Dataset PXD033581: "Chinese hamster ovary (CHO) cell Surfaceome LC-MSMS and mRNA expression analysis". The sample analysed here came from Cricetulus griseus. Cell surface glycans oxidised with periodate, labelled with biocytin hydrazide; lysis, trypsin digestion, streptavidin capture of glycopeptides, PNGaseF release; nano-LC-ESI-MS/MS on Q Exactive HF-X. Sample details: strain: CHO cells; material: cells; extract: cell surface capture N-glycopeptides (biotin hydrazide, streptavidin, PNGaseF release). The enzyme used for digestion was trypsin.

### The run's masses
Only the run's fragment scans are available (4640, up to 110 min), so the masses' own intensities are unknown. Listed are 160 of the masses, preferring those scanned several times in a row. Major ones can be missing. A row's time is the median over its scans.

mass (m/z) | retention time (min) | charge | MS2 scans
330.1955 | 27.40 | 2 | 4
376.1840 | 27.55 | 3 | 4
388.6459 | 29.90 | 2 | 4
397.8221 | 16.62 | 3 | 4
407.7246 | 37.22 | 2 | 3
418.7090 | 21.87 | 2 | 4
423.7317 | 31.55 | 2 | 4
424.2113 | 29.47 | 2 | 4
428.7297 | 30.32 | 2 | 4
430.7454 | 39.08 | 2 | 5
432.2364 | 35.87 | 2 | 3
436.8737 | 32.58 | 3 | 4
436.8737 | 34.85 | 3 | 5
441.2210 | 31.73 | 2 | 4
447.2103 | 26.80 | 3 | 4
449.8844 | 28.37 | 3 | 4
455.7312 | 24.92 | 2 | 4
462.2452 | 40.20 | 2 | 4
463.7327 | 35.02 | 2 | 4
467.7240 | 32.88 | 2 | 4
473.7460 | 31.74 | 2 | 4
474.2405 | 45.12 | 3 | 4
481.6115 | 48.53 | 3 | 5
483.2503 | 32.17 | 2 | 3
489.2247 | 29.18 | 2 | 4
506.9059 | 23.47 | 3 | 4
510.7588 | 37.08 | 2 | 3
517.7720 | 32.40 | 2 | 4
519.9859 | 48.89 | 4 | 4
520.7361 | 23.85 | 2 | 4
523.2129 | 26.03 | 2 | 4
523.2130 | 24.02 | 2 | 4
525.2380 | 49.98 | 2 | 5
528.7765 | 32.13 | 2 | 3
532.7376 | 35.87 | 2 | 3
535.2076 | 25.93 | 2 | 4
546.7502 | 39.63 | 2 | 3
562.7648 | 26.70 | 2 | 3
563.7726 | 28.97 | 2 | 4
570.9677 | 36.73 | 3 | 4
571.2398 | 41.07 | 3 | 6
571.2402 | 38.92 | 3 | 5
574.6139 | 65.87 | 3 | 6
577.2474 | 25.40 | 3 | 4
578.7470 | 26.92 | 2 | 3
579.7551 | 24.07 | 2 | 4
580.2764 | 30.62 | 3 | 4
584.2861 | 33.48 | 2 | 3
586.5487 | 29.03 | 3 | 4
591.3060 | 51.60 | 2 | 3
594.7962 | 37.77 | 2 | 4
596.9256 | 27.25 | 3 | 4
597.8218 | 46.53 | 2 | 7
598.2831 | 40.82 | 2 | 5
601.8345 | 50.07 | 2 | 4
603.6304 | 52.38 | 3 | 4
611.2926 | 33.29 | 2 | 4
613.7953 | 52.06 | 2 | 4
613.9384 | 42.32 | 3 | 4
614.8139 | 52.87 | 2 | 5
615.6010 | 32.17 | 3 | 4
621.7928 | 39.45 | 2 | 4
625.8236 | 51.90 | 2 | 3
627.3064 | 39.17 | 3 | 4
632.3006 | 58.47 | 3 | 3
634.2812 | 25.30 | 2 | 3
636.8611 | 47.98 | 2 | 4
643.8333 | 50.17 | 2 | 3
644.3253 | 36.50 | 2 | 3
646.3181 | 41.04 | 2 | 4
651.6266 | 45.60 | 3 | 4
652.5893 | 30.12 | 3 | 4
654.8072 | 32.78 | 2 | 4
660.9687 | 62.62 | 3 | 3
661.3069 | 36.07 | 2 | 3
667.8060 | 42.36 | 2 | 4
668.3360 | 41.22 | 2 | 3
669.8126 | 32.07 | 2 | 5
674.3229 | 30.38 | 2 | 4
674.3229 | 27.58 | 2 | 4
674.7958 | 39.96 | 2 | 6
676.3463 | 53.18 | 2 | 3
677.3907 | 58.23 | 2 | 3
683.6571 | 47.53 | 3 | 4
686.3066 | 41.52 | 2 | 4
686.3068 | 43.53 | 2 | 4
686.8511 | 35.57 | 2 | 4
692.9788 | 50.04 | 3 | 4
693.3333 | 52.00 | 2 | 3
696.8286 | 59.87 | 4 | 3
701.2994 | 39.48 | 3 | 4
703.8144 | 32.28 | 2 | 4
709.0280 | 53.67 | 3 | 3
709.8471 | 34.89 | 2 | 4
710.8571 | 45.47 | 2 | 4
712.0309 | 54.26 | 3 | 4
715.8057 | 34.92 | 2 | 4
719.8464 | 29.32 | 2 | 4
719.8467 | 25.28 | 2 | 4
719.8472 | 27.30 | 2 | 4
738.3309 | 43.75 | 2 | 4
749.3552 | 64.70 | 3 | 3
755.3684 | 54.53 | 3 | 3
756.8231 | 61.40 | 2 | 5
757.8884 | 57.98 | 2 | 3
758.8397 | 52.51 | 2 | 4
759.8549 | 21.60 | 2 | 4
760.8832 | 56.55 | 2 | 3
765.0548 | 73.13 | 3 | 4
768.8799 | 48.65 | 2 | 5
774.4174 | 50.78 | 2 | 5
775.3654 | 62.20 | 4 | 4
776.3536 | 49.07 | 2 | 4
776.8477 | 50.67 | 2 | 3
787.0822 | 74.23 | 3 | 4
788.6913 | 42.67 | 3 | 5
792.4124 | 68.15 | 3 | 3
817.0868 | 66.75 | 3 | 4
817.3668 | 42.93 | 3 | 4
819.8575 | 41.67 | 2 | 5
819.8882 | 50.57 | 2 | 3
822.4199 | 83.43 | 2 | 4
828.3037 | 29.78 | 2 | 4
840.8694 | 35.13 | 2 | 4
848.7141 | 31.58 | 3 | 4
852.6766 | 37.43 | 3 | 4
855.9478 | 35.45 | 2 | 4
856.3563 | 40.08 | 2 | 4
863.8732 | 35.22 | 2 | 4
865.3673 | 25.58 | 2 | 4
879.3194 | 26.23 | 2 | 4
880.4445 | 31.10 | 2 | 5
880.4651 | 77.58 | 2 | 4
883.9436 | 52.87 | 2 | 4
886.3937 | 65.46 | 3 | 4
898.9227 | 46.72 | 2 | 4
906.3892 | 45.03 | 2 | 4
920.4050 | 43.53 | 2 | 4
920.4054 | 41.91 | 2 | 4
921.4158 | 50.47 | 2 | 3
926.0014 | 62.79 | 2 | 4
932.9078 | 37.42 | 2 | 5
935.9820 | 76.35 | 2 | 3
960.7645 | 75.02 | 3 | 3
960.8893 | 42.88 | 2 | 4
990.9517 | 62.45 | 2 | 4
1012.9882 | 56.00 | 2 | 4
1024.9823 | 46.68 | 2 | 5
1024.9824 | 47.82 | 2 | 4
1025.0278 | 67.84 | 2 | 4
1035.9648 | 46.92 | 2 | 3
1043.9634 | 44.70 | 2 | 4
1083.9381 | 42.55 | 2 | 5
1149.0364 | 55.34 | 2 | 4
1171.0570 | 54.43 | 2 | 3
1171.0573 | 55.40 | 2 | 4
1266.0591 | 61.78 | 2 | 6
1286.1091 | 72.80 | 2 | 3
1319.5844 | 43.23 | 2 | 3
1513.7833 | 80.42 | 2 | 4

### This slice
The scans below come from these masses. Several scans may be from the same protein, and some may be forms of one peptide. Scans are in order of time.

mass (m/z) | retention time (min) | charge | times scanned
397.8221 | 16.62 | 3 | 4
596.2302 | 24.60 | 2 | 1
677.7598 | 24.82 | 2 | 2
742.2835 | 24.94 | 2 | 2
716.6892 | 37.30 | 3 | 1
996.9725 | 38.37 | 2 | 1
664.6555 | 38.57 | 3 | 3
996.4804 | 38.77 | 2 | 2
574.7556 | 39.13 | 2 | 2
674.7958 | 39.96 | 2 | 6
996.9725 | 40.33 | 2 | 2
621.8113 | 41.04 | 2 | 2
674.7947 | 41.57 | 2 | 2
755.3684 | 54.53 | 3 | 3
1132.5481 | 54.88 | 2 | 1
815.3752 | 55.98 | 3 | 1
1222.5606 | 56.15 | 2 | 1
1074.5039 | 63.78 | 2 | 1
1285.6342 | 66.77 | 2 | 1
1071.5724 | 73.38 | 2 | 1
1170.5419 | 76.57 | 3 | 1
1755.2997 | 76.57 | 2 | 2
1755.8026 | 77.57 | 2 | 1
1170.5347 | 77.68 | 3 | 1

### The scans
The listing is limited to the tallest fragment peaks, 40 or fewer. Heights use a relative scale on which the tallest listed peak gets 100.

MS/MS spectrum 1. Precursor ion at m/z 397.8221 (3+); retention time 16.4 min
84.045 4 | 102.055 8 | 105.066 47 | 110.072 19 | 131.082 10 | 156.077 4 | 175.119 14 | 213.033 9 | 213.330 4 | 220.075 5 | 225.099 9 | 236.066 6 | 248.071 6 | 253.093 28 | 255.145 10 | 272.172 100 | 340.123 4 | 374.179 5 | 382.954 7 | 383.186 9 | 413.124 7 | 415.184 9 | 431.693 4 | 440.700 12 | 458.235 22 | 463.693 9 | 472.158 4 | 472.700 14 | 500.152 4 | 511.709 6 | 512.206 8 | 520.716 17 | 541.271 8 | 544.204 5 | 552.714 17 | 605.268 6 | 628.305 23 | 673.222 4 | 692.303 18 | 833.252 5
Fragment assignments:
y1 +R	175.119
y2 +P	272.172
y4 +GE	458.235
y5 +M[+15.9949]	605.268
y6 +S	692.303
y7++ +H	415.184
y9++ +C[+58.0055]N	552.714
b4	500.152
y2-NH3	255.145
y5-CH4SO	541.271
y6-CH4SO	628.305
y7-CH4SO++	383.186
y8-NH3++	463.693
y9-CH4SO++	520.716
y9-NH3++	544.204
a4	472.158
HS internal	225.099
C[+58.0055]NH internal	413.124
E-H2O immonium	84.045
E immonium	102.055
H immonium	110.072
Best candidate: SC[+58.0055]NHSM[+15.9949]GEPR
P(correct): 90%

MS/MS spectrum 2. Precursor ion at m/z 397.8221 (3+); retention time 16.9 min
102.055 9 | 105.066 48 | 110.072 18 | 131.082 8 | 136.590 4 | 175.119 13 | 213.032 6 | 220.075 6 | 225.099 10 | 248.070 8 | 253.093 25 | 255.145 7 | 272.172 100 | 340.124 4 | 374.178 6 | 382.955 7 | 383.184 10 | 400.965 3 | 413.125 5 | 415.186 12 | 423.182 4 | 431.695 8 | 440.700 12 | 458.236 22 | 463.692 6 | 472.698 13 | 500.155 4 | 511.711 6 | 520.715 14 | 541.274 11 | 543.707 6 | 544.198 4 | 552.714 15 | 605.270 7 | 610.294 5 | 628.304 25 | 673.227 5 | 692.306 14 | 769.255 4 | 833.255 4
The same precursor as scan 1. Shared peaks include scan 1's b4, y1, y2, y4, y5, y6, y7++ and y9++.
Fragment assignments:
y1 +R	175.119
y2 +P	272.172
y2++	136.590
y4 +GE	458.236
y5 +M[+15.9949]	605.270
y6 +S	692.306
y7++ +H	415.186
y9++ +C[+58.0055]N	552.714
b4	500.155
y2-NH3	255.145
y5-CH4SO	541.274
y6-CH4SO	628.304
y7-CH4SO++	383.184
y8-NH3++	463.692
y9-CH4SO++	520.715
y9-H2O++	543.707
y9-NH3++	544.198
HS internal	225.099
C[+58.0055]NH internal	413.125
E immonium	102.055
H immonium	110.072
Best candidate: SC[+58.0055]NHSM[+15.9949]GEPR
P(correct): 90%

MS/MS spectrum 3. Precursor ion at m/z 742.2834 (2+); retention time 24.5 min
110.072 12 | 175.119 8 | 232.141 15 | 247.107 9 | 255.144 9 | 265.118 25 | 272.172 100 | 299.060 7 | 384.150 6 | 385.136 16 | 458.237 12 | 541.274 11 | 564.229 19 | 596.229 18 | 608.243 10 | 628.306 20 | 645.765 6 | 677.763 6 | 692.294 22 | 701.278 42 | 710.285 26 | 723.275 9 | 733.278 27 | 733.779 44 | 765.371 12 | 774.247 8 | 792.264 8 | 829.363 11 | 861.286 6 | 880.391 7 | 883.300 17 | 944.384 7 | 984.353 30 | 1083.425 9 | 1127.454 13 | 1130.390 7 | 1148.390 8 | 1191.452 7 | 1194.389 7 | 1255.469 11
Compared with scan 1, the neutral mass is about 292.11 Da heavier. The peaks in common include scan 1's y1, y2 and y4. Moved by the same mass: scan 1's b4 to 792.264 (b6 here).
Fragment assignments:
y1 +R	175.119
y2 +P	272.172
y4 +GE	458.237
y7 +HSM[+15.9949]	829.363
y10 +SC[+58.0055]N	1191.452
y10++	596.229
y11++ +Y	677.763
b6	792.264
y2-NH3	255.144
y5-CH4SO	541.274
y6-CH4SO	628.306
y10-CH4SO	1127.454
y10-CH4SO++	564.229
y11-CH4SO++	645.765
b6-H2O	774.247
b7-H2O	861.286
b10-CH4SO	1148.390
b10-H2O	1194.389
a2	265.118
precursor-CH4SO++	710.285
precursor-H2O++	733.278
H immonium	110.072
precursor-H2O++ M+1	733.779
Best candidate: EYSC[+58.0055]NHSM[+15.9949]GEPR
P(correct): 90%

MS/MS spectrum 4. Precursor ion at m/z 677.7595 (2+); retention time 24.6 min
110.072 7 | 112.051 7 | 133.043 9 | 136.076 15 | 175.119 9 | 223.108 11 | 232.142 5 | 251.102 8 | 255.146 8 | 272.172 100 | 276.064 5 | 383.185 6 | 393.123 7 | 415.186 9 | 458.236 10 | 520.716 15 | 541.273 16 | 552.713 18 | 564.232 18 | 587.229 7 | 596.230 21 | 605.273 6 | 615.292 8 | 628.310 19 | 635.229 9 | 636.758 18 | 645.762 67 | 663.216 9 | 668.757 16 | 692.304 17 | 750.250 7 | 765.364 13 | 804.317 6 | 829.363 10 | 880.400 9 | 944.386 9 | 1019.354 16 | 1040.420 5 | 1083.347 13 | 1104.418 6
Against scan 3, this peptide measures about 129.05 Da lighter. Recurring here: scan 3's y1, y2, y4, y7 and y10++. Moved by the same mass: scan 3's b6 to 663.216 (b5 here).
Fragment assignments:
y1 +R	175.119
y2 +P	272.172
y4 +GE	458.236
y5 +M[+15.9949]	605.273
y6 +S	692.304
y7 +H	829.363
y7++	415.186
y9 +C[+58.0055]N	1104.418
y9++	552.713
y10++ +S	596.230
b2 +YS	251.102
b5 +C[+58.0055]NH	663.216
b6 +S	750.250
b9 +M[+15.9949]GE	1083.347
y2-NH3	255.146
y5-CH4SO	541.273
y7-CH4SO	765.364
y7-CH4SO++	383.185
y9-CH4SO	1040.420
y9-CH4SO++	520.716
y10-CH4SO++	564.232
y10-H2O++	587.229
b9-CH4SO	1019.354
a2	223.108
a5	635.229
precursor-CH4SO++	645.762
precursor-H2O++	668.757
C[+58.0055]N internal	276.064
H immonium	110.072
Y immonium	136.076
Best candidate: YSC[+58.0055]NHSM[+15.9949]GEPR
P(correct): 90%

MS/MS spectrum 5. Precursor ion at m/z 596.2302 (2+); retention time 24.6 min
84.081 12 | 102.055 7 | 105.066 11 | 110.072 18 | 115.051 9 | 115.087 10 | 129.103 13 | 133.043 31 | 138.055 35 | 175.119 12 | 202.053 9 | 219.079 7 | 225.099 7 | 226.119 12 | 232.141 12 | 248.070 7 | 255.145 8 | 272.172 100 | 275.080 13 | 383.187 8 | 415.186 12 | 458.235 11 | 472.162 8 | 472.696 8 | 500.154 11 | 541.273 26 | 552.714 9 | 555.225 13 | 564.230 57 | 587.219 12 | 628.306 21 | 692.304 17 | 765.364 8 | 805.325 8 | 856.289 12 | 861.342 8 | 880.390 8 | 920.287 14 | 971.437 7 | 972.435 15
The same neutral mass as scan 1, at another charge, but 8 min later. Recurring here: that scan's b4, y1, y2, y4, y6, y7++ and y9++.
Fragment assignments:
y1 +R	175.119
y2 +P	272.172
y4 +GE	458.235
y6 +SM[+15.9949]	692.304
y7++ +H	415.186
y9++ +C[+58.0055]N	552.714
b4	500.154
b8	920.287
y2-NH3	255.145
y5-CH4SO	541.273
y6-CH4SO	628.306
y7-CH4SO	765.364
y7-CH4SO++	383.187
b8-CH4SO	856.289
a4	472.162
precursor-CH4SO++	564.230
precursor-H2O++	587.219
E immonium	102.055
H immonium	110.072
Best candidate: SC[+58.0055]NHSM[+15.9949]GEPR
P(correct): 85%

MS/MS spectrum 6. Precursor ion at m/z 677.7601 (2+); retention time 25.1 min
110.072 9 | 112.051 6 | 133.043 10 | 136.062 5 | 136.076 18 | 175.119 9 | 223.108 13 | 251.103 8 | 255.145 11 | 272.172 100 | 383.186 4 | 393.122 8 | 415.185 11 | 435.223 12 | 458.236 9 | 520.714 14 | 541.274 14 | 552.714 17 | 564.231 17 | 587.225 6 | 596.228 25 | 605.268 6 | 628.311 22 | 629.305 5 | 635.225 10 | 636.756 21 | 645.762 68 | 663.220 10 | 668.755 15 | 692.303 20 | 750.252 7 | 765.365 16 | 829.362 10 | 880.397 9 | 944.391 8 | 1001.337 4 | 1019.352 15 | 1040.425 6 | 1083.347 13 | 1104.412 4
The same precursor as scan 4. Shared peaks include that scan's y4, y5, y6, y7, y7++, y9, y9++ and y10++.
Fragment assignments:
y1 +R	175.119
y2 +P	272.172
y4 +GE	458.236
y5 +M[+15.9949]	605.268
y6 +S	692.303
y7 +H	829.362
y7++	415.185
y9 +C[+58.0055]N	1104.412
y9++	552.714
y10++ +S	596.228
b2 +YS	251.103
b5 +C[+58.0055]NH	663.220
b6 +S	750.252
b9 +M[+15.9949]GE	1083.347
y2-NH3	255.145
y5-CH4SO	541.274
y7-CH4SO	765.365
y7-CH4SO++	383.186
y9-CH4SO	1040.425
y9-CH4SO++	520.714
y10-CH4SO++	564.231
y10-H2O++	587.225
b9-CH4SO	1019.352
a2	223.108
a5	635.225
precursor-CH4SO++	645.762
precursor-H2O++	668.755
H immonium	110.072
Y immonium	136.076
Best candidate: YSC[+58.0055]NHSM[+15.9949]GEPR
P(correct): 90%

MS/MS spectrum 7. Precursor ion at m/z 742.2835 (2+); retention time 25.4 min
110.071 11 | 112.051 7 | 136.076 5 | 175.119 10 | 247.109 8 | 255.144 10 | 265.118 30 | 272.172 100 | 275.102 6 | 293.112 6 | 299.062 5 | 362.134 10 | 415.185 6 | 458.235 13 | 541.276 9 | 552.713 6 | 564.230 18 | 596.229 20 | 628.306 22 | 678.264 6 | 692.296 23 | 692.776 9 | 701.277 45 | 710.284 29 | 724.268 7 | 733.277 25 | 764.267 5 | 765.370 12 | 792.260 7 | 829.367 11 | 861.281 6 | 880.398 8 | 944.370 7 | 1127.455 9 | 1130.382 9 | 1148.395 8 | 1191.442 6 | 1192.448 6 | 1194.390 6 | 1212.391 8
Same precursor as scan 3. Recurring here: scan 3's b6, y1, y2, y4, y7, y10 and y10++.
Fragment assignments:
y1 +R	175.119
y2 +P	272.172
y4 +GE	458.235
y6 +SM[+15.9949]	692.296
y7 +H	829.367
y7++	415.185
y9++ +C[+58.0055]N	552.713
y10 +S	1191.442
y10++	596.229
b2 +EY	293.112
b6	792.260
b10	1212.391
y2-NH3	255.144
y5-CH4SO	541.276
y6-CH4SO	628.306
y10-CH4SO	1127.455
y10-CH4SO++	564.230
b2-H2O	275.102
b3-H2O	362.134
b7-H2O	861.281
b10-CH4SO	1148.395
b10-H2O	1194.390
a2	265.118
a6	764.267
precursor-CH4SO++	710.284
precursor-H2O++	733.277
H immonium	110.071
Y immonium	136.076
y10 M+1	1192.448
Best candidate: EYSC[+58.0055]NHSM[+15.9949]GEPR
P(correct): 90%

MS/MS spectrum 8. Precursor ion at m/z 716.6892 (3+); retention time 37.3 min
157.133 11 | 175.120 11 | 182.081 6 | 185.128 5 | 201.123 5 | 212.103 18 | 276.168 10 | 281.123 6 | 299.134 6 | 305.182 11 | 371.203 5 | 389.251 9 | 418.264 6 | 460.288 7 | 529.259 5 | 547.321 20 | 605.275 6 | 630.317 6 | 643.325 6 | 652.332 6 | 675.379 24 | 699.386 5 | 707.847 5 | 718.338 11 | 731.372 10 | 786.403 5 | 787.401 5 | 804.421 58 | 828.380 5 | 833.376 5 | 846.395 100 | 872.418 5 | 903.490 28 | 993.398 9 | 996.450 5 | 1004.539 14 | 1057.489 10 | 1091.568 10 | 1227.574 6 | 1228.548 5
Fragment assignments:
y1 +R	175.120
y2 +T	276.168
y3 +L	389.251
y4 +A	460.288
y5 +S	547.321
y6 +Q	675.379
y7 +E	804.421
y8 +V	903.490
y9 +T	1004.539
y10 +S	1091.568
b3 +RVN(+0.98)	371.203
b6 +AST	630.317
b7 +T	731.372
b8 +D	846.395
b10 +PN	1057.489
y7-H2O	786.403
y7-NH3	787.401
y12-NH3++	643.325
b8-H2O	828.380
b12-NH3	1228.548
AL-CO internal	157.133
AL internal	185.128
TV internal	201.123
PN internal	212.103
PNS-H2O internal	281.123
PNS internal	299.134
Best candidate: RVN(+0.98)ASTTDPNSTVEQSALTR
P(correct): 95%

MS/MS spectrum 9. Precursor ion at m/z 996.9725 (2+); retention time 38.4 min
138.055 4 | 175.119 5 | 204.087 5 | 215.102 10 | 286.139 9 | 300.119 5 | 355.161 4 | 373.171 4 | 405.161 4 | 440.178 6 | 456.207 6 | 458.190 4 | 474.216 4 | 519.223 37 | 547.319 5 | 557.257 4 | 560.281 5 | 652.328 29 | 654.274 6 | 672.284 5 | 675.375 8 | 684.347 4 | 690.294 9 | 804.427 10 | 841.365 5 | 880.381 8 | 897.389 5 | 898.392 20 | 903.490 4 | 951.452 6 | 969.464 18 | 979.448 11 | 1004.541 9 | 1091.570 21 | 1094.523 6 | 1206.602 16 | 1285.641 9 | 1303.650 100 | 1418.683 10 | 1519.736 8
Against scan 8, this peptide measures about 155.12 Da lighter. Recurring here: scan 8's y1, y5, y6, y7, y8, y9 and y10.
Fragment assignments:
y1 +R	175.119
y5	547.319
y6 +Q	675.375
y7 +E	804.427
y8 +V	903.490
y9 +T	1004.541
y10 +S	1091.570
y11 +N(+0.98)	1206.602
y12 +P	1303.650
y12++	652.328
y13 +D	1418.683
y14 +T	1519.736
b2 +VN(+0.98)	215.102
b3 +A	286.139
b4 +S	373.171
b5 +T	474.216
b7 +TD	690.294
y12-H2O	1285.641
b4-H2O	355.161
b5-H2O	456.207
b6-H2O	557.257
b7-H2O	672.284
PN(+0.98)S internal	300.119
STTD internal	405.161
Best candidate: VN(+0.98)ASTTDPN(+0.98)STVEQSALTR
P(correct): 98%

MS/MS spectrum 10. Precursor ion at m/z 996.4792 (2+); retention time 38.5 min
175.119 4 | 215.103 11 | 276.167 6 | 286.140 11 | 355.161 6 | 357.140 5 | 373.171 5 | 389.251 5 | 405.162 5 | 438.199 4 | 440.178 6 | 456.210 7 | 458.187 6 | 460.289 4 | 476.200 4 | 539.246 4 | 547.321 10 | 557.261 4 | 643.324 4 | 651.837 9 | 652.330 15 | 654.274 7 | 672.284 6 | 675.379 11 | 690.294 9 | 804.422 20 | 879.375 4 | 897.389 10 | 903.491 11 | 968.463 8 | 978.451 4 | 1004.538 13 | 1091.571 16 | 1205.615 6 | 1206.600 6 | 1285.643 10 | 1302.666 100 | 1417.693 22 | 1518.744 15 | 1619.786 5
Relative to scan 9, this peptide measures about 0.99 Da lighter. Shared peaks include scan 9's b7, y1, y5, y6, y7, y8, y9 and y10. Shifted by that mass, divided by the ion's charge: scan 9's y11 to 1205.615, y12 to 1302.666, y12++ to 651.837, y13 to 1417.693, y14 to 1518.744.
Fragment assignments:
y1 +R	175.119
y2 +T	276.167
y3 +L	389.251
y4 +A	460.289
y5 +S	547.321
y6 +Q	675.379
y7 +E	804.422
y8 +V	903.491
y9 +T	1004.538
y10 +S	1091.571
y11 +N	1205.615
y12 +P	1302.666
y12++	651.837
y13 +D	1417.693
y14 +T	1518.744
y15 +T	1619.786
b2 +VN(+0.98)	215.103
b3 +A	286.140
b4 +S	373.171
b7 +TTD	690.294
y12-NH3	1285.643
y12-NH3++	643.324
b4-H2O	355.161
b5-H2O	456.210
b6-H2O	557.261
b7-H2O	672.284
STTD internal	405.162
Best candidate: VN(+0.98)ASTTDPNSTVEQSALTR
P(correct): 98%

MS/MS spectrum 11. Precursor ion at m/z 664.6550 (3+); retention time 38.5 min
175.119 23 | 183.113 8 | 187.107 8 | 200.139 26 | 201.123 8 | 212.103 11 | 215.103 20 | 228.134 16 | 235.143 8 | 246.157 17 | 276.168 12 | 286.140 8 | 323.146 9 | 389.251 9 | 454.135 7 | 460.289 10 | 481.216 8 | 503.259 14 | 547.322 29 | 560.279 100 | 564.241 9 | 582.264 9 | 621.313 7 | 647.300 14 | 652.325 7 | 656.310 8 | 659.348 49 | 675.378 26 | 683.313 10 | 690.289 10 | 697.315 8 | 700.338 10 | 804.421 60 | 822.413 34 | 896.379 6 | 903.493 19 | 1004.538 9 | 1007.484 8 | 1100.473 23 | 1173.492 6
Same neutral mass as scan 10, at another charge and at about the same time. The peaks in common include that scan's y2, y3, y4, y5, y6, y7, y8 and y9.
Fragment assignments:
y1 +R	175.119
y2 +T	276.168
y3 +L	389.251
y4 +A	460.289
y5 +S	547.322
y6 +Q	675.378
y7 +E	804.421
y8 +V	903.493
y9 +T	1004.538
b2 +VN(+0.98)	215.103
b3 +A	286.140
b7	690.289
y13-H2O++	700.338
a2	187.107
Best candidate: VN(+0.98)ASTTDPNSTVEQSALTR
P(correct): 95%

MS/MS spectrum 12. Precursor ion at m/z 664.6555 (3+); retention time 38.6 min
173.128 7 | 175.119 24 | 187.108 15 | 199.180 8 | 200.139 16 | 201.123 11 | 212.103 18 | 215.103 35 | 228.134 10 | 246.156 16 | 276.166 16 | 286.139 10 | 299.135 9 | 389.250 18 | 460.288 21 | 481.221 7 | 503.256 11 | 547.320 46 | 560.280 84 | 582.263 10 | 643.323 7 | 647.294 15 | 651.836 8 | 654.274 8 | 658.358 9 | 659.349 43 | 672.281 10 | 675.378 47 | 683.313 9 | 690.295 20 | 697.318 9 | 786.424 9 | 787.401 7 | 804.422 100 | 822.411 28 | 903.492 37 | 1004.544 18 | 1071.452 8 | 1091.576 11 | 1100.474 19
Same neutral mass as scan 10, in a different charge state and at about the same time. Shared peaks include scan 10's y4, y5, y6, y7, y8, y9, y10 and y12++.
Fragment assignments:
y1 +R	175.119
y2 +T	276.166
y3 +L	389.250
y4 +A	460.288
y5 +S	547.320
y6 +Q	675.378
y7 +E	804.422
y8 +V	903.492
y9 +T	1004.544
y10 +S	1091.576
y12++ +PN	651.836
b2 +VN(+0.98)	215.103
b3 +A	286.139
b7	690.295
y6-NH3	658.358
y7-NH3	787.401
y12-NH3++	643.323
b7-H2O	672.281
b11-H2O	1071.452
a2	187.108
TV-CO internal	173.128
TV internal	201.123
PN internal	212.103
PNS internal	299.135
Best candidate: VN(+0.98)ASTTDPNSTVEQSALTR
P(correct): 95%

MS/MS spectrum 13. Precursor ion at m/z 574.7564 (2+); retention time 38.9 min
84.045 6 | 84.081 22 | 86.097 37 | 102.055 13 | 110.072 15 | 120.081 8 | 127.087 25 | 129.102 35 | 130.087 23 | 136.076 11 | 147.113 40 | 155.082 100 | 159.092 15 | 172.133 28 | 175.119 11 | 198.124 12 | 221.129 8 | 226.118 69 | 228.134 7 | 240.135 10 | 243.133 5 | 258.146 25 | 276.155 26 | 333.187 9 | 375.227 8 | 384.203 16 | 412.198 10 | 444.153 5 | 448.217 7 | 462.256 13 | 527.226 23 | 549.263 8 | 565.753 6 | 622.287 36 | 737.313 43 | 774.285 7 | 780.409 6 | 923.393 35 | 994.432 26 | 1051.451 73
Fragment assignments:
y1 +K	147.113
y2 +E	276.155
y3 +V	375.227
y4 +S	462.256
y6 +NC[+58.0055]	737.313
y7 +W	923.393
y8 +A	994.432
y9 +G	1051.451
b2 +PG	155.082
b3 +A	226.118
b4 +W	412.198
b7 +NC[+58.0055]S	774.285
y1-H2O	129.102
y1-NH3	130.087
y2-H2O	258.146
a2	127.087
a3	198.124
a4	384.203
precursor-H2O++	565.753
E-H2O immonium	84.045
K-NH3 immonium	84.081
E immonium	102.055
W immonium	159.092
Best candidate: PGAWNC[+58.0055]SVEK
P(correct): 90%

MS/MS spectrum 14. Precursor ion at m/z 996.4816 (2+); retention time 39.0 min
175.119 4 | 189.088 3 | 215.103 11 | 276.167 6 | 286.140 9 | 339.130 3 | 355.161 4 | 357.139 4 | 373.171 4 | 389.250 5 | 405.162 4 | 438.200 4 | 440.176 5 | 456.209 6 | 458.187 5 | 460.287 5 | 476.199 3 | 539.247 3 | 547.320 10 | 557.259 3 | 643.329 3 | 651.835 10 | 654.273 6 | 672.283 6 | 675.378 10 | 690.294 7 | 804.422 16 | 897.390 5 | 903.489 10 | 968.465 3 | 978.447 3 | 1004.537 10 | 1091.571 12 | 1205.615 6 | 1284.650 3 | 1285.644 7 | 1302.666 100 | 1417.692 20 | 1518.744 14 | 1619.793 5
Same neutral mass as scan 12, in a different charge state and at about the same time. Recurring here: scan 12's y4, y5, y6, y7, y8, y9, y10 and y12++.
Fragment assignments:
y1 +R	175.119
y2 +T	276.167
y3 +L	389.250
y4 +A	460.287
y5 +S	547.320
y6 +Q	675.378
y7 +E	804.422
y8 +V	903.489
y9 +T	1004.537
y10 +S	1091.571
y11 +N	1205.615
y12 +P	1302.666
y12++	651.835
y13 +D	1417.692
y14 +T	1518.744
y15 +T	1619.793
b2 +VN(+0.98)	215.103
b3 +A	286.140
b4 +S	373.171
b7 +TTD	690.294
y12-H2O	1284.650
y12-NH3	1285.644
y12-NH3++	643.329
b4-H2O	355.161
b5-H2O	456.209
b6-H2O	557.259
b7-H2O	672.283
ST internal	189.088
STTD internal	405.162
Best candidate: VN(+0.98)ASTTDPNSTVEQSALTR
P(correct): 98%

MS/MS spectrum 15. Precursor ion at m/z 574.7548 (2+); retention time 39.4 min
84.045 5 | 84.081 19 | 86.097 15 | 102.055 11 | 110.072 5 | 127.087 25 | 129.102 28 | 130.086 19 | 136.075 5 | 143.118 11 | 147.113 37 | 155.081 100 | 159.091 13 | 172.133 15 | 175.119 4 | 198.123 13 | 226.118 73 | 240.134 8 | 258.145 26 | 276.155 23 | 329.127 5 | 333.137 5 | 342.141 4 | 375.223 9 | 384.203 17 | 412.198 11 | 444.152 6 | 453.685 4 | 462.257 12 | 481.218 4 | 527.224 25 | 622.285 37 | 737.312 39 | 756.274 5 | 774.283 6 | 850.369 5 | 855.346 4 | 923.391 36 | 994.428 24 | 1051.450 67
Same precursor as scan 13. Shared peaks include scan 13's y1, y2, y3, y4, y6, y7, y8 and y9.
Fragment assignments:
y1 +K	147.113
y2 +E	276.155
y3 +V	375.223
y4 +S	462.257
y6 +NC[+58.0055]	737.312
y7 +W	923.391
y8 +A	994.428
y9 +G	1051.450
b2 +PG	155.081
b3 +A	226.118
b4 +W	412.198
b7 +NC[+58.0055]S	774.283
y1-H2O	129.102
y1-NH3	130.086
y2-H2O	258.145
y7-NH3++	453.685
b7-H2O	756.274
b8-H2O	855.346
a2	127.087
a3	198.123
a4	384.203
E-H2O immonium	84.045
K-NH3 immonium	84.081
E immonium	102.055
W immonium	159.091
Best candidate: PGAWNC[+58.0055]SVEK
P(correct): 90%

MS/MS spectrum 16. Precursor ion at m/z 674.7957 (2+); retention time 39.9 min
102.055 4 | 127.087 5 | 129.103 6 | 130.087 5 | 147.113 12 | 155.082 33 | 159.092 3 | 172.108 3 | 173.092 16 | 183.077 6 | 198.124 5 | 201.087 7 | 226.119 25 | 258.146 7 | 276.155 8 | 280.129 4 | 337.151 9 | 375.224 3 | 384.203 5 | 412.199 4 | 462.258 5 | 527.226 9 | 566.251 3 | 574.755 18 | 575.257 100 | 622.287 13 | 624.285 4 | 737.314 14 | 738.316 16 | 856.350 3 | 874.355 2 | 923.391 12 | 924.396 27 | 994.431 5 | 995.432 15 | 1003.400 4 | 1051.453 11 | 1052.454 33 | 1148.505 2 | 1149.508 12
Relative to scan 13, the neutral mass is about 200.08 Da heavier. The peaks in common include that scan's y1, y2, y3, y4, y6, y7, y8 and y9.
Fragment assignments:
y1 +K	147.113
y2 +E	276.155
y3 +V	375.224
y4 +S	462.258
y6 +NC[+58.0055]	737.314
y7 +W	923.391
y8 +A	994.431
y9 +G	1051.453
y10 +P	1148.505
y10++	574.755
b2 +EA	201.087
y1-H2O	129.103
y1-NH3	130.087
y2-H2O	258.146
b2-H2O	183.077
b3-H2O	280.129
b4-H2O	337.151
a1	102.055
a2	173.092
APG internal	226.119
PGAW internal	412.199
W immonium	159.092
Best candidate: EAPGAWNC[+58.0055]SVEK
P(correct): 90%

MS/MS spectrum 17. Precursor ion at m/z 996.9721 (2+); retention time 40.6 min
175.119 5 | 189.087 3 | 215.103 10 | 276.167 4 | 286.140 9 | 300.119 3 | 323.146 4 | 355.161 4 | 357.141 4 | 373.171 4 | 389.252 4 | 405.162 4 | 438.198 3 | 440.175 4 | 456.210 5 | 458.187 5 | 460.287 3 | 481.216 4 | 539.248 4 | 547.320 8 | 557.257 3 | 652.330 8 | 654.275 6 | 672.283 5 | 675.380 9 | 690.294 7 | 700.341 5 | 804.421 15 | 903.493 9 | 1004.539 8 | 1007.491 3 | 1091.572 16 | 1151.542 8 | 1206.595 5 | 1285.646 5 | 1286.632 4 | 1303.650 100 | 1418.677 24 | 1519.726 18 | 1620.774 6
Same precursor as scan 9, but 2 min later. Recurring here: that scan's y8, y9, y10, y11, y12, y12++, y13 and y14.
Fragment assignments:
y1 +R	175.119
y2 +T	276.167
y3 +L	389.252
y4 +A	460.287
y5 +S	547.320
y6 +Q	675.380
y7 +E	804.421
y8 +V	903.493
y9 +T	1004.539
y10 +S	1091.572
y11 +N(+0.98)	1206.595
y12 +P	1303.650
y12++	652.330
y13 +D	1418.677
y14 +T	1519.726
y15 +T	1620.774
b2 +VN(+0.98)	215.103
b3 +A	286.140
b4 +S	373.171
b7 +TTD	690.294
y12-H2O	1285.646
y12-NH3	1286.632
b4-H2O	355.161
b5-H2O	456.210
b6-H2O	557.257
b7-H2O	672.283
ST internal	189.087
PN(+0.98)S internal	300.119
STTD internal	405.162
Best candidate: VN(+0.98)ASTTDPN(+0.98)STVEQSALTR
P(correct): 98%

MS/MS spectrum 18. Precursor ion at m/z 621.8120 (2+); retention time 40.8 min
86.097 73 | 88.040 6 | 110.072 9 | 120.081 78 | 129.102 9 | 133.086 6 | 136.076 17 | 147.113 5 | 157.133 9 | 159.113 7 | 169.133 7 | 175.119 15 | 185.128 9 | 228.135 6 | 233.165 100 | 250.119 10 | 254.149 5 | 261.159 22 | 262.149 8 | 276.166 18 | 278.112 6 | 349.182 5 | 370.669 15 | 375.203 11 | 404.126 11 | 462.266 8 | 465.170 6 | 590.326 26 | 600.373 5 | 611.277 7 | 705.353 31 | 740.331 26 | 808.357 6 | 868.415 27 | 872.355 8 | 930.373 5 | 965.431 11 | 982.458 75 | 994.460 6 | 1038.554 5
Fragment assignments:
y1 +R	175.119
y2 +S	262.149
y4 +TV	462.266
y5 +Q	590.326
y6 +N(+0.98)	705.353
y7 +Y	868.415
y8 +N	982.458
b2 +FI	261.159
b3 +N	375.203
y8-NH3	965.431
a2	233.165
IN internal	228.135
NY-CO internal	250.119
NY internal	278.112
L/I immonium	86.097
F immonium	120.081
Y immonium	136.076
Best candidate: FINYN(+0.98)QTVSR
P(correct): 99%

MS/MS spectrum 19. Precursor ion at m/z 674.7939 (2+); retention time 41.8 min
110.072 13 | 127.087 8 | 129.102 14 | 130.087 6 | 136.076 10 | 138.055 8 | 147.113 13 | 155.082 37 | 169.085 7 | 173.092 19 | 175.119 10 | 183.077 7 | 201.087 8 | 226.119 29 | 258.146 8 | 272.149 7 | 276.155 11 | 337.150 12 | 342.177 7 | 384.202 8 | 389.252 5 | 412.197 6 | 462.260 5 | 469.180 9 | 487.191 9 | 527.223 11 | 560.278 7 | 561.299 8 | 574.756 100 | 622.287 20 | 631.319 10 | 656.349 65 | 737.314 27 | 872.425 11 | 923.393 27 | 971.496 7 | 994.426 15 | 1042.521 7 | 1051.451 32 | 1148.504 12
The same precursor as scan 16, but 2 min later. The peaks in common include that scan's y2, y4, y6, y7, y8, y9, y10 and y10++.
Fragment assignments:
y1 +K	147.113
y2 +E	276.155
y4 +SV	462.260
y6 +NC[+58.0055]	737.314
y7 +W	923.393
y8 +A	994.426
y9 +G	1051.451
y10 +P	1148.504
y10++	574.756
b2 +EA	201.087
y1-H2O	129.102
y1-NH3	130.087
y2-H2O	258.146
b2-H2O	183.077
b4-H2O	337.150
a2	173.092
PG-CO internal	127.087
PG internal	155.082
APG internal	226.119
PGAW internal	412.197
Best candidate: EAPGAWNC[+58.0055]SVEK
P(correct): 90%

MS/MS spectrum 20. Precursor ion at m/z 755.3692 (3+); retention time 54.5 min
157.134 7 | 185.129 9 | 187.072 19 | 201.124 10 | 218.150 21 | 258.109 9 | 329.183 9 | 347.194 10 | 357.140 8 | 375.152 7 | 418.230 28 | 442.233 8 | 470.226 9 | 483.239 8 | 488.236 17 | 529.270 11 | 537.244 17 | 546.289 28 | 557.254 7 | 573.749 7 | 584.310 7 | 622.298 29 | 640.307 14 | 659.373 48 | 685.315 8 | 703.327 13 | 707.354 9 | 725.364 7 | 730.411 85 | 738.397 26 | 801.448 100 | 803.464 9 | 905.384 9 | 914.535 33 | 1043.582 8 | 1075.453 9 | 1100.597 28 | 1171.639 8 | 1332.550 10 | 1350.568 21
Fragment assignments:
y2 +AK	218.150
y3 +E	347.194
y4 +A	418.230
y5 +Q	546.289
y6 +L	659.373
y7 +A	730.411
y8 +A	801.448
y9 +L	914.535
y10 +E	1043.582
y11 +G	1100.597
y12 +A	1171.639
b2 +LS	201.124
b5 +DTA	488.236
b7 +SQ	703.327
b9 +SN(+0.98)	905.384
b14	1350.568
y3-H2O	329.183
b5-H2O	470.226
b6-H2O	557.254
b7-H2O	685.315
b11-H2O	1075.453
b14-H2O	1332.550
LA-CO internal	157.134
LA internal	185.129
GE internal	187.072
AGE internal	258.109
SDTA internal	375.152
LQAE internal	442.233
Best candidate: LSDTASQSN(+0.98)STAGELAALQAEAK
P(correct): 95%

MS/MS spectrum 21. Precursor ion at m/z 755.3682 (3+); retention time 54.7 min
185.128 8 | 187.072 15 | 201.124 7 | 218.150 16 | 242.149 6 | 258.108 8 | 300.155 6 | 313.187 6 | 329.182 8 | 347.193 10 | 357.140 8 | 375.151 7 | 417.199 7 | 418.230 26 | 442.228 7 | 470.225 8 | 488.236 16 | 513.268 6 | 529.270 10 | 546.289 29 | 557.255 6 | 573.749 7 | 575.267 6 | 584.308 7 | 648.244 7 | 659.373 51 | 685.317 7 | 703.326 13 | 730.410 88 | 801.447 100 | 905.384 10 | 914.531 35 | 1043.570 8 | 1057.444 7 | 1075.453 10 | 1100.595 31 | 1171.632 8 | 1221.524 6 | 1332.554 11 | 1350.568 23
Same precursor as scan 20 and at about the same time. The peaks in common include scan 20's y5, y6, y7, y8, y9, y10, y11 and y12.
Fragment assignments:
y2 +AK	218.150
y3 +E	347.193
y4 +A	418.230
y5 +Q	546.289
y6 +L	659.373
y7 +A	730.410
y8 +A	801.447
y9 +L	914.531
y10 +E	1043.570
y11 +G	1100.595
y12 +A	1171.632
b2 +LS	201.124
b4 +DT	417.199
b5 +A	488.236
b6 +S	575.267
b7 +Q	703.326
b9 +SN(+0.98)	905.384
b13	1221.524
b14 +E	1350.568
y3-H2O	329.182
b5-H2O	470.225
b6-H2O	557.255
b7-H2O	685.317
b11-H2O	1075.453
b14-H2O	1332.554
LA internal	185.128
GE internal	187.072
LQ internal	242.149
AGE internal	258.108
GEL internal	300.155
ALQ internal	313.187
SDTA internal	375.151
LQAE internal	442.228
Best candidate: LSDTASQSN(+0.98)STAGELAALQAEAK
P(correct): 95%

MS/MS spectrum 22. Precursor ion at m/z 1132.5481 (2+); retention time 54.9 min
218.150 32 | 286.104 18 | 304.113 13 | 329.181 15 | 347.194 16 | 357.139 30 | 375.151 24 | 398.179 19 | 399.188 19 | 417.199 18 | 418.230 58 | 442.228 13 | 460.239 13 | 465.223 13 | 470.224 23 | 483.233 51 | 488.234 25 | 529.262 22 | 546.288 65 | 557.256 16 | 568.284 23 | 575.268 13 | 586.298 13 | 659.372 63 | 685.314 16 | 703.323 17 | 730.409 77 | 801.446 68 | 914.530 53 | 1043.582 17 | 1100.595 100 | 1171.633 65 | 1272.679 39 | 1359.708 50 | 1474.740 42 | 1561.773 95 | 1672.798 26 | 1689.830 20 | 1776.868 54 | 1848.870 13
The same neutral mass as scan 21, at another charge and at about the same time. The peaks in common include that scan's y5, y6, y7, y8, y9, y10, y11 and y12.
Fragment assignments:
y2 +AK	218.150
y3 +E	347.194
y4 +A	418.230
y5 +Q	546.288
y6 +L	659.372
y7 +A	730.409
y8 +A	801.446
y9 +L	914.530
y10 +E	1043.582
y11 +G	1100.595
y12 +A	1171.633
y13 +T	1272.679
y14 +S	1359.708
y15 +N(+0.98)	1474.740
y16 +S	1561.773
y17 +Q	1689.830
y18 +S	1776.868
b4	417.199
b5 +A	488.234
b6 +S	575.268
b7 +Q	703.323
y3-H2O	329.181
y5-NH3	529.262
y17-NH3	1672.798
b4-H2O	399.188
b5-H2O	470.224
b6-H2O	557.256
b7-H2O	685.314
a5	460.239
SDT-H2O internal	286.104
SDT internal	304.113
SDTA internal	375.151
LQAE internal	442.228
Best candidate: LSDTASQSN(+0.98)STAGELAALQAEAK
P(correct): 99%

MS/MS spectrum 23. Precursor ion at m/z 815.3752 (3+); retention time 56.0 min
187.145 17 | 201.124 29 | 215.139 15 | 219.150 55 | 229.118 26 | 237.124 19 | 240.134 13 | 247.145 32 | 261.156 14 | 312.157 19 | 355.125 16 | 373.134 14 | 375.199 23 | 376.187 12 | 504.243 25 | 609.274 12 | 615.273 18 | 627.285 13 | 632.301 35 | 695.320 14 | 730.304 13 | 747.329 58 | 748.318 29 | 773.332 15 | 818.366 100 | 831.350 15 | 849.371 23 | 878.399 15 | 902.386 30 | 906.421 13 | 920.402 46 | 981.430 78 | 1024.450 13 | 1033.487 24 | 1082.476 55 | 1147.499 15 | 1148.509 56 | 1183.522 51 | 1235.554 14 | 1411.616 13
Fragment assignments:
y2 +NK	261.156
y3 +N	375.199
y5 +QE	632.301
y6 +D	747.329
y7 +A	818.366
y8 +Y	981.430
y9 +T	1082.476
y10 +T	1183.522
b2 +FV	247.145
b3 +E	376.187
b4 +Q	504.243
b6 +N(+0.98)E	748.318
b7 +T	849.371
b8 +A	920.402
b9 +I	1033.487
b10 +N(+0.98)	1148.509
y5-NH3	615.273
b6-H2O	730.304
b7-H2O	831.350
b8-H2O	902.386
a2	219.150
IT-CO internal	187.145
VE-CO internal	201.124
IT internal	215.139
VE internal	229.118
EQN(+0.98)-H2O internal	355.125
EQN(+0.98) internal	373.134
Best candidate: FVEQN(+0.98)ETAIN(+0.98)ITTYADQENNK
P(correct): 95%

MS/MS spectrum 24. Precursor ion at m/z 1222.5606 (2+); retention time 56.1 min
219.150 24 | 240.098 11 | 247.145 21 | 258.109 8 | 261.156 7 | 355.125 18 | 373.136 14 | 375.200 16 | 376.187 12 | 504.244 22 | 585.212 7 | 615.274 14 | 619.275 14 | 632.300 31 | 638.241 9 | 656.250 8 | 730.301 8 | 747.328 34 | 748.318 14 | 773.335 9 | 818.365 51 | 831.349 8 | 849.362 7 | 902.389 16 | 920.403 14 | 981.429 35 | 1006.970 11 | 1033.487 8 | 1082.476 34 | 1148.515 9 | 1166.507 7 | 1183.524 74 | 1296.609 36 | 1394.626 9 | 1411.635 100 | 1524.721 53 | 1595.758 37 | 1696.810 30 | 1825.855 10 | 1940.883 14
The same neutral mass as scan 23, in a different charge state and at about the same time. The peaks in common include that scan's y2, y3, y5, y6, y7, y8, y9 and y10.
Fragment assignments:
y2 +NK	261.156
y3 +N	375.200
y5 +QE	632.300
y6 +D	747.328
y7 +A	818.365
y8 +Y	981.429
y9 +T	1082.476
y10 +T	1183.524
y11 +I	1296.609
y12 +N(+0.98)	1411.635
y13 +I	1524.721
y14 +A	1595.758
y15 +T	1696.810
y16 +E	1825.855
b2 +FV	247.145
b3 +E	376.187
b4 +Q	504.244
b5 +N(+0.98)	619.275
b6 +E	748.318
b7 +T	849.362
b8 +A	920.403
b9 +I	1033.487
b10 +N(+0.98)	1148.515
b17	1940.883
y5-NH3	615.274
y10-NH3	1166.507
b6-H2O	730.301
b7-H2O	831.349
b8-H2O	902.389
a2	219.150
EQ-H2O internal	240.098
EQ internal	258.109
EQN(+0.98)-H2O internal	355.125
EQN(+0.98) internal	373.136
Best candidate: FVEQN(+0.98)ETAIN(+0.98)ITTYADQENNK
P(correct): 99%

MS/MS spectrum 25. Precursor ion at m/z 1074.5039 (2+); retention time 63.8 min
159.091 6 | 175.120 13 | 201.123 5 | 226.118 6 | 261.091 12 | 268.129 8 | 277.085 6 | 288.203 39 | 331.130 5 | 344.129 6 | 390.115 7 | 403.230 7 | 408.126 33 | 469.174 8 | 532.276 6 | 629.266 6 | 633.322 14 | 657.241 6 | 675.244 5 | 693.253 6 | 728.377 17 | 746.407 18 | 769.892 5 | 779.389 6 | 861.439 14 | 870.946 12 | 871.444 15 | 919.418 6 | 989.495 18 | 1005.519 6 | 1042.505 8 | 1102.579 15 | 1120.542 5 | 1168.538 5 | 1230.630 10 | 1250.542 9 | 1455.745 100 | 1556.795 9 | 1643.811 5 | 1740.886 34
Fragment assignments:
y1 +R	175.120
y2 +I	288.203
y3 +D	403.230
y4 +E	532.276
y5 +T	633.322
y6 +L	746.407
y7 +N(+0.98)	861.439
y8 +Q	989.495
y9 +L	1102.579
y10 +Q	1230.630
y12 +PQ	1455.745
y12++	728.377
y13 +T	1556.795
y14 +S	1643.811
y15 +P	1740.886
y15++	870.946
b2 +ME	261.091
b3 +M(+15.99)	408.126
b6 +PST	693.253
y13-H2O++	769.892
b3-CH4SO	344.129
b3-H2O	390.115
b6-CH4SO	629.266
b6-H2O	675.244
precursor-CH4SO++	1042.505
PQ internal	226.118
EM(+15.99) internal	277.085
y15++ M+1	871.444
Best candidate: MEM(+15.99)PSTPQQLQN(+0.98)LTEDIR
P(correct): 65%
Not ruled out: M(+15.99)EMPSTPQQLQN(+0.98)LTEDIR (confidence 30%)

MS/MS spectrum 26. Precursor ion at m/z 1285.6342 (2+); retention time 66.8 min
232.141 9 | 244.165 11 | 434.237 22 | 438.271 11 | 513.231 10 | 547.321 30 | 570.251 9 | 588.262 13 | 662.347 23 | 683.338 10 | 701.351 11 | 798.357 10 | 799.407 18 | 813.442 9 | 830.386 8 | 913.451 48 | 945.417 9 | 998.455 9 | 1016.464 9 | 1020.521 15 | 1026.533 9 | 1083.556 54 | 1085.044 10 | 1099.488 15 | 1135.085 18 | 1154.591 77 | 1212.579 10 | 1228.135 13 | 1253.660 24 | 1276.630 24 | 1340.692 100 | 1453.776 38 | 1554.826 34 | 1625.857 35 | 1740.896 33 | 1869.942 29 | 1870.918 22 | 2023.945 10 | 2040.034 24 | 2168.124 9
Fragment assignments:
y2 +GR	232.141
y4 +TT	434.237
y5 +I	547.321
y6 +N(+0.98)	662.347
y7 +H	799.407
y8 +N	913.451
y9 +I	1026.533
y10 +G	1083.556
y11 +A	1154.591
y12 +V	1253.660
y13 +S	1340.692
y14 +I	1453.776
y15 +T	1554.826
y16 +A	1625.857
y16++	813.442
y17 +N(+0.98)	1740.896
y18 +E	1869.942
y20 +GL	2040.034
y20++	1020.521
y23++ +TGA	1135.085
y25++ +SV	1228.135
b7	588.262
b8 +L	701.351
b9 +E	830.386
b10 +N(+0.98)	945.417
b11 +A	1016.464
b21	2023.945
b6-H2O	513.231
b7-H2O	570.251
b8-H2O	683.338
b12-H2O	1099.488
b13-H2O	1212.579
precursor-H2O++	1276.630
Best candidate: DSVTGAGLEN(+0.98)ATISVAGINHN(+0.98)ITTGR
P(correct): 99%

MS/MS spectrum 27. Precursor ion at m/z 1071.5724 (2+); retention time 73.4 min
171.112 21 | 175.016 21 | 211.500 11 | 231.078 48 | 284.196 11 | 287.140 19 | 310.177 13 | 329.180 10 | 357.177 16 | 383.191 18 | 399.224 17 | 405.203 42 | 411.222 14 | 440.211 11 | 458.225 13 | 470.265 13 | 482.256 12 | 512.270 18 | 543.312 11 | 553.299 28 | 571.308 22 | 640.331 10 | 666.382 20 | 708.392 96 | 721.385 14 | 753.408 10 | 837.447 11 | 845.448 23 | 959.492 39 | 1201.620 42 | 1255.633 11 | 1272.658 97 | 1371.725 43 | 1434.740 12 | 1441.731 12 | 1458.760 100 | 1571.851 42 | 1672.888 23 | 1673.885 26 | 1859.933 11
Fragment assignments:
y2 +YK	310.177
y3 +T	411.222
y4 +T	512.270
y6 +PV	708.392
y7 +H	845.448
y8 +N	959.492
y10 +EI	1201.620
y11 +A	1272.658
y12 +V	1371.725
y13 +S	1458.760
y14 +L	1571.851
y15 +T	1672.888
b2 +GI	171.112
b3 +L	284.196
b4 +N(+0.98)	399.224
b5 +A	470.265
b6 +T	571.308
b14	1434.740
y11-NH3	1255.633
y13-NH3	1441.731
b6-H2O	553.299
b7-H2O	666.382
b8-H2O	753.408
a6	543.312
EIN internal	357.177
y15 M+1	1673.885
Best candidate: GILN(+0.98)ATLSVAEINHPVTTYK
P(correct): 99%

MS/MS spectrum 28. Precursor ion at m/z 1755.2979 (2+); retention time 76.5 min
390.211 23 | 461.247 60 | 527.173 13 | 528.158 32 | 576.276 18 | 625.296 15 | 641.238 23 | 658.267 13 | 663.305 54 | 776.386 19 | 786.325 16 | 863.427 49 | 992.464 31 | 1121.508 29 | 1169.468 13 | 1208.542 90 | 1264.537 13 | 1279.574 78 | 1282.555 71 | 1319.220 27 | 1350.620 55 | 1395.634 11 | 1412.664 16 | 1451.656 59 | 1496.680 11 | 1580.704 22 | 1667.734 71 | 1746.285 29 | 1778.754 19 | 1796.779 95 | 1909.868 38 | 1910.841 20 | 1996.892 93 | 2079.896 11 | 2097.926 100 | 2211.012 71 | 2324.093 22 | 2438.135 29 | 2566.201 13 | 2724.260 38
Fragment assignments:
y3 +SQR	390.211
y4 +A	461.247
y5 +N(+0.98)	576.276
y6 +S	663.305
y7 +L	776.386
y8 +S	863.427
y9 +E	992.464
y10 +E	1121.508
y11 +S	1208.542
y12 +A	1279.574
y13 +A	1350.620
y14 +T	1451.656
y15 +E	1580.704
y16 +S	1667.734
y17 +E	1796.779
y18 +I	1909.868
y19 +S	1996.892
y20 +T	2097.926
y21 +L	2211.012
y22 +L	2324.093
y23 +N	2438.135
y24 +Q	2566.201
y26 +GT	2724.260
b6	658.267
b7 +Q	786.325
b13	1412.664
y17-H2O	1778.754
y20-H2O	2079.896
b5-H2O	527.173
b5-NH3	528.158
b6-NH3	641.238
b11-NH3	1169.468
b12-NH3	1282.555
b13-NH3	1395.634
b14-NH3	1496.680
precursor-H2O++	1746.285
Best candidate: QADDDIQGTQNLLTSIESETAASEESLSN(+0.98)ASQR
P(correct): 99%

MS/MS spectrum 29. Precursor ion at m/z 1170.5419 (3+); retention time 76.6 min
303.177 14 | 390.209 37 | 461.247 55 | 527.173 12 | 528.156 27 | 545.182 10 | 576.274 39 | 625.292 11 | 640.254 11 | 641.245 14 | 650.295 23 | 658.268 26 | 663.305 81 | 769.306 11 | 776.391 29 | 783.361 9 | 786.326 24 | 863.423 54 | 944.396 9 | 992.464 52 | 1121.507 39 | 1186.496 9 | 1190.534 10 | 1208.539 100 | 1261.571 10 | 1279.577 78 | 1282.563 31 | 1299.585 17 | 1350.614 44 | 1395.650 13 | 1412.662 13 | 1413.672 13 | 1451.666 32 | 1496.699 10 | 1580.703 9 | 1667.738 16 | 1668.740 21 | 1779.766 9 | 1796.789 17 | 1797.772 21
The same neutral mass as scan 28, at another charge and at about the same time. Recurring here: that scan's y10, y11, y12, y13, y14, y15, y16 and y17.
Fragment assignments:
y2 +QR	303.177
y3 +S	390.209
y4 +A	461.247
y5 +N(+0.98)	576.274
y6 +S	663.305
y7 +L	776.391
y8 +S	863.423
y9 +E	992.464
y10 +E	1121.507
y11 +S	1208.539
y12 +A	1279.577
y13 +A	1350.614
y14 +T	1451.666
y15 +E	1580.703
y16 +S	1667.738
y17 +E	1796.789
b5	545.182
b6 +I	658.268
b7 +Q	786.326
b9 +GT	944.396
b11 +QN	1186.496
b12 +L	1299.585
b13 +L	1412.662
y11-H2O	1190.534
y12-H2O	1261.571
y17-NH3	1779.766
b5-H2O	527.173
b5-NH3	528.156
b6-H2O	640.254
b6-NH3	641.245
b7-NH3	769.306
b12-NH3	1282.563
b13-NH3	1395.650
b14-NH3	1496.699
b13 M+1	1413.672
y16 M+1	1668.740
Best candidate: QADDDIQGTQNLLTSIESETAASEESLSN(+0.98)ASQR
P(correct): 99%

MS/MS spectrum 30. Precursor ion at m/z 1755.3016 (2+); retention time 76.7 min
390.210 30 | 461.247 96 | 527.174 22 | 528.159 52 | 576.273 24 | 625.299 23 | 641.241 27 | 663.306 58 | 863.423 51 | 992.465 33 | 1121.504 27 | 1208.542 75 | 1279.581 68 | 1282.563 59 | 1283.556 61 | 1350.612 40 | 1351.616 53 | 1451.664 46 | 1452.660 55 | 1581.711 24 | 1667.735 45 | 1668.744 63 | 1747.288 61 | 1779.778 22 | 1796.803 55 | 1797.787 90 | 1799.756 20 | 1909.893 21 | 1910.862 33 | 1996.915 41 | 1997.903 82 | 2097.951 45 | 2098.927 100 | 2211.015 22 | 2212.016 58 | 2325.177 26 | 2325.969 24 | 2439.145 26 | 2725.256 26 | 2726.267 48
The same precursor as scan 28 and at about the same time. The peaks in common include scan 28's y10, y11, y12, y13, y14, y16, y20 and y21.
Fragment assignments:
y3 +SQR	390.210
y4 +A	461.247
y5 +N(+0.98)	576.273
y6 +S	663.306
y8 +SL	863.423
y9 +E	992.465
y10 +E	1121.504
y11 +S	1208.542
y12 +A	1279.581
y13 +A	1350.612
y14 +T	1451.664
y16 +SE	1667.735
y20	2097.951
y21 +L	2211.015
b5-H2O	527.174
b5-NH3	528.159
b6-NH3	641.241
b12-NH3	1282.563
b12-NH3 M+1	1283.556
y13 M+1	1351.616
y14 M+1	1452.660
y16 M+1	1668.744
Best candidate: QADDDIQGTQNLLTSIESETAASEESLSN(+0.98)ASQR
P(correct): 99%

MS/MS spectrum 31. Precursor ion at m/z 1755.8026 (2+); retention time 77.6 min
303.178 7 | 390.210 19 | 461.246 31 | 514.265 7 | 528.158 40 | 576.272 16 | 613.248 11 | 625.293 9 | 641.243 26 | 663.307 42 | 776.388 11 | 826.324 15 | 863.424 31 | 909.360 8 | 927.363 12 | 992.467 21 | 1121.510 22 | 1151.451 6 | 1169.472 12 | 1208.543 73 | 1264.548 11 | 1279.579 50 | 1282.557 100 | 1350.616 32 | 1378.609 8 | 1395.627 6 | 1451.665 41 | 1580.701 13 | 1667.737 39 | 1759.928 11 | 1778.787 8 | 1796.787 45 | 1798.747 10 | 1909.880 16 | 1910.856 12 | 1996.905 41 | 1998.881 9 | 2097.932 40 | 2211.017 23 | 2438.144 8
Fragment assignments:
y2 +QR	303.178
y3 +S	390.210
y4 +A	461.246
y5 +N(+0.98)	576.272
y6 +S	663.307
y7 +L	776.388
y8 +S	863.424
y9 +E	992.467
y10 +E	1121.510
y11 +S	1208.543
y12 +A	1279.579
y13 +A	1350.616
y14 +T	1451.665
y15 +E	1580.701
y16 +S	1667.737
y17 +E	1796.787
y18 +I	1909.880
y19 +S	1996.905
y20 +T	2097.932
y21 +L	2211.017
y23 +NL	2438.144
b5-NH3	528.158
b6-NH3	641.243
b8-NH3	826.324
b9-NH3	927.363
b11-NH3	1169.472
b12-NH3	1282.557
Best candidate: QADDDIQGTQNLLTSIESETAASEESLSN(+0.98)ASQR selected as M+1
P(correct): 45%
Not ruled out: Q(+0.98)ADDDIQGTQNLLTSIESETAASEESLSN(+0.98)ASQR (confidence 30%); QADDDIQGTQN(+0.98)LLTSIESETAASEESLSN(+0.98)ASQR (confidence 10%)

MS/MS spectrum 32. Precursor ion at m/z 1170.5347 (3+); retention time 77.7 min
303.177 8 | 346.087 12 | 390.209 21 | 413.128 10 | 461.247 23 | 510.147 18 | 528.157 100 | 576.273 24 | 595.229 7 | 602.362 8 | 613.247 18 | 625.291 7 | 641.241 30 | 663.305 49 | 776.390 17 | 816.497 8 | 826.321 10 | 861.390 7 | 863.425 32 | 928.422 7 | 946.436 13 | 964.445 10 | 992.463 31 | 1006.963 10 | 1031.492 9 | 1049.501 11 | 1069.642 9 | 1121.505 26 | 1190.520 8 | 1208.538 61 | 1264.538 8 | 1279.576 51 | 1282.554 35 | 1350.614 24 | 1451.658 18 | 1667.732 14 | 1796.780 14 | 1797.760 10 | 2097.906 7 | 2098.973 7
Same neutral mass as scan 28, in a different charge state. The peaks in common include scan 28's y9, y10, y11, y12, y13, y14, y16 and y17.
Fragment assignments:
y2 +QR	303.177
y3 +S	390.209
y4 +A	461.247
y5 +N(+0.98)	576.273
y6 +S	663.305
y7 +L	776.390
y8 +S	863.425
y9 +E	992.463
y10 +E	1121.505
y11 +S	1208.538
y12 +A	1279.576
y13 +A	1350.614
y14 +T	1451.658
y16 +SE	1667.732
y17 +E	1796.780
y11-H2O	1190.520
y18-H2O++	946.436
b4-NH3	413.128
b5-NH3	528.157
b6-NH3	641.241
b8-NH3	826.321
b12-NH3	1282.554
DDD internal	346.087
Best candidate: QADDDIQGTQNLLTSIESETAASEESLSN(+0.98)ASQR
P(correct): 99%

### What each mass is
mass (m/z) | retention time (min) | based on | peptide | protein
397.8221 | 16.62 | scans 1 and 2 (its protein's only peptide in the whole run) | SC[+58.0055]NHSM[+15.9949]GEPR | Thbd (rests on one peptide)
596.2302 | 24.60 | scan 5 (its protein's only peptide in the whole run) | SC[+58.0055]NHSM[+15.9949]GEPR | Thbd (rests on one peptide)
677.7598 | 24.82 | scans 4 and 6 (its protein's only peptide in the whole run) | YSC[+58.0055]NHSM[+15.9949]GEPR | Thbd (rests on one peptide)
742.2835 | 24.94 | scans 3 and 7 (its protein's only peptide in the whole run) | EYSC[+58.0055]NHSM[+15.9949]GEPR | Thbd (rests on one peptide)
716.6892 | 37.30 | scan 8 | RVN(+0.98)ASTTDPNSTVEQSALTR | Laminin subunit beta-1 (A0A061I094)
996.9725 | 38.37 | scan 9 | VN(+0.98)ASTTDPN(+0.98)STVEQSALTR | Laminin subunit beta-1 (A0A061I094)
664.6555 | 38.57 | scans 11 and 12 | VN(+0.98)ASTTDPNSTVEQSALTR | Laminin subunit beta-1 (A0A061I094)
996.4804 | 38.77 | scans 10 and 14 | VN(+0.98)ASTTDPNSTVEQSALTR | Laminin subunit beta-1 (A0A061I094)
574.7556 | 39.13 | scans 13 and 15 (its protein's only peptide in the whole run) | PGAWNC[+58.0055]SVEK | Thbd (rests on one peptide)
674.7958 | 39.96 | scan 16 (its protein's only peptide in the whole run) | EAPGAWNC[+58.0055]SVEK | Thbd (rests on one peptide)
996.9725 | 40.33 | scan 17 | VN(+0.98)ASTTDPN(+0.98)STVEQSALTR | Laminin subunit beta-1 (A0A061I094)
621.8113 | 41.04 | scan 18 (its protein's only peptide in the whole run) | FINYN(+0.98)QTVSR | ER membrane protein complex subunit 1 (A0A9J7FF31) (rests on one peptide)
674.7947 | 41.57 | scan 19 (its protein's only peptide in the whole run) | EAPGAWNC[+58.0055]SVEK | Thbd (rests on one peptide)
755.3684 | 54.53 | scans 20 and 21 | LSDTASQSN(+0.98)STAGELAALQAEAK | Laminin subunit beta-1 (A0A061I094)
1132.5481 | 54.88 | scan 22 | LSDTASQSN(+0.98)STAGELAALQAEAK | Laminin subunit beta-1 (A0A061I094)
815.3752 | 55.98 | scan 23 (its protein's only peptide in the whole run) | FVEQN(+0.98)ETAIN(+0.98)ITTYADQENNK | Follistatin-related protein 1 (G3HAI3) (rests on one peptide)
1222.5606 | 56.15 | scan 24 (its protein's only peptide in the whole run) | FVEQN(+0.98)ETAIN(+0.98)ITTYADQENNK | Follistatin-related protein 1 (G3HAI3) (rests on one peptide)
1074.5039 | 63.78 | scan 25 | MEM(+15.99)PSTPQQLQN(+0.98)LTEDIR (site uncertain) | Laminin subunit beta-1 (A0A061I094)
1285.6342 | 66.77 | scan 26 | DSVTGAGLEN(+0.98)ATISVAGINHN(+0.98)ITTGR | Carboxypeptidase D (A0A8C2QK35)
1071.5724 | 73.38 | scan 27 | GILN(+0.98)ATLSVAEINHPVTTYK | Carboxypeptidase D (A0A8C2QK35)
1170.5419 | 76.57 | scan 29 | QADDDIQGTQNLLTSIESETAASEESLSN(+0.98)ASQR | Laminin subunit beta-1 (A0A061I094)
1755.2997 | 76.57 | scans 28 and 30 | QADDDIQGTQNLLTSIESETAASEESLSN(+0.98)ASQR | Laminin subunit beta-1 (A0A061I094)
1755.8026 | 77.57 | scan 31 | QADDDIQGTQNLLTSIESETAASEESLSN(+0.98)ASQR selected as M+1 (modification uncertain) | Laminin subunit beta-1 (A0A061I094)
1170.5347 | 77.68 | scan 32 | QADDDIQGTQNLLTSIESETAASEESLSN(+0.98)ASQR | Laminin subunit beta-1 (A0A061I094)

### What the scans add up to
- Scans 1, 2, 3, 4, 5, 6, 7, 13, 15, 16 and 19: 5 peptides of Thrombomodulin (Thbd, A0A8C2LUW1). These scans cover residues 238-249 and 253-264 of its 577 residues.
- Scans 8, 9, 10, 11, 12, 14, 17, 20, 21, 22, 25, 28, 29, 30, 31 and 32: 5 peptides of Laminin subunit beta-1 (H671_5g13632, A0A061I094). These scans cover residues 1345-1367, 1408-1427, 1605-1622 and 1689-1721 of its 1860 residues.
- Scans 26 and 27: 2 peptides of Carboxypeptidase D (A0A8C2QK35). These scans cover residues 389-414 and 808-827 of its 1378 residues.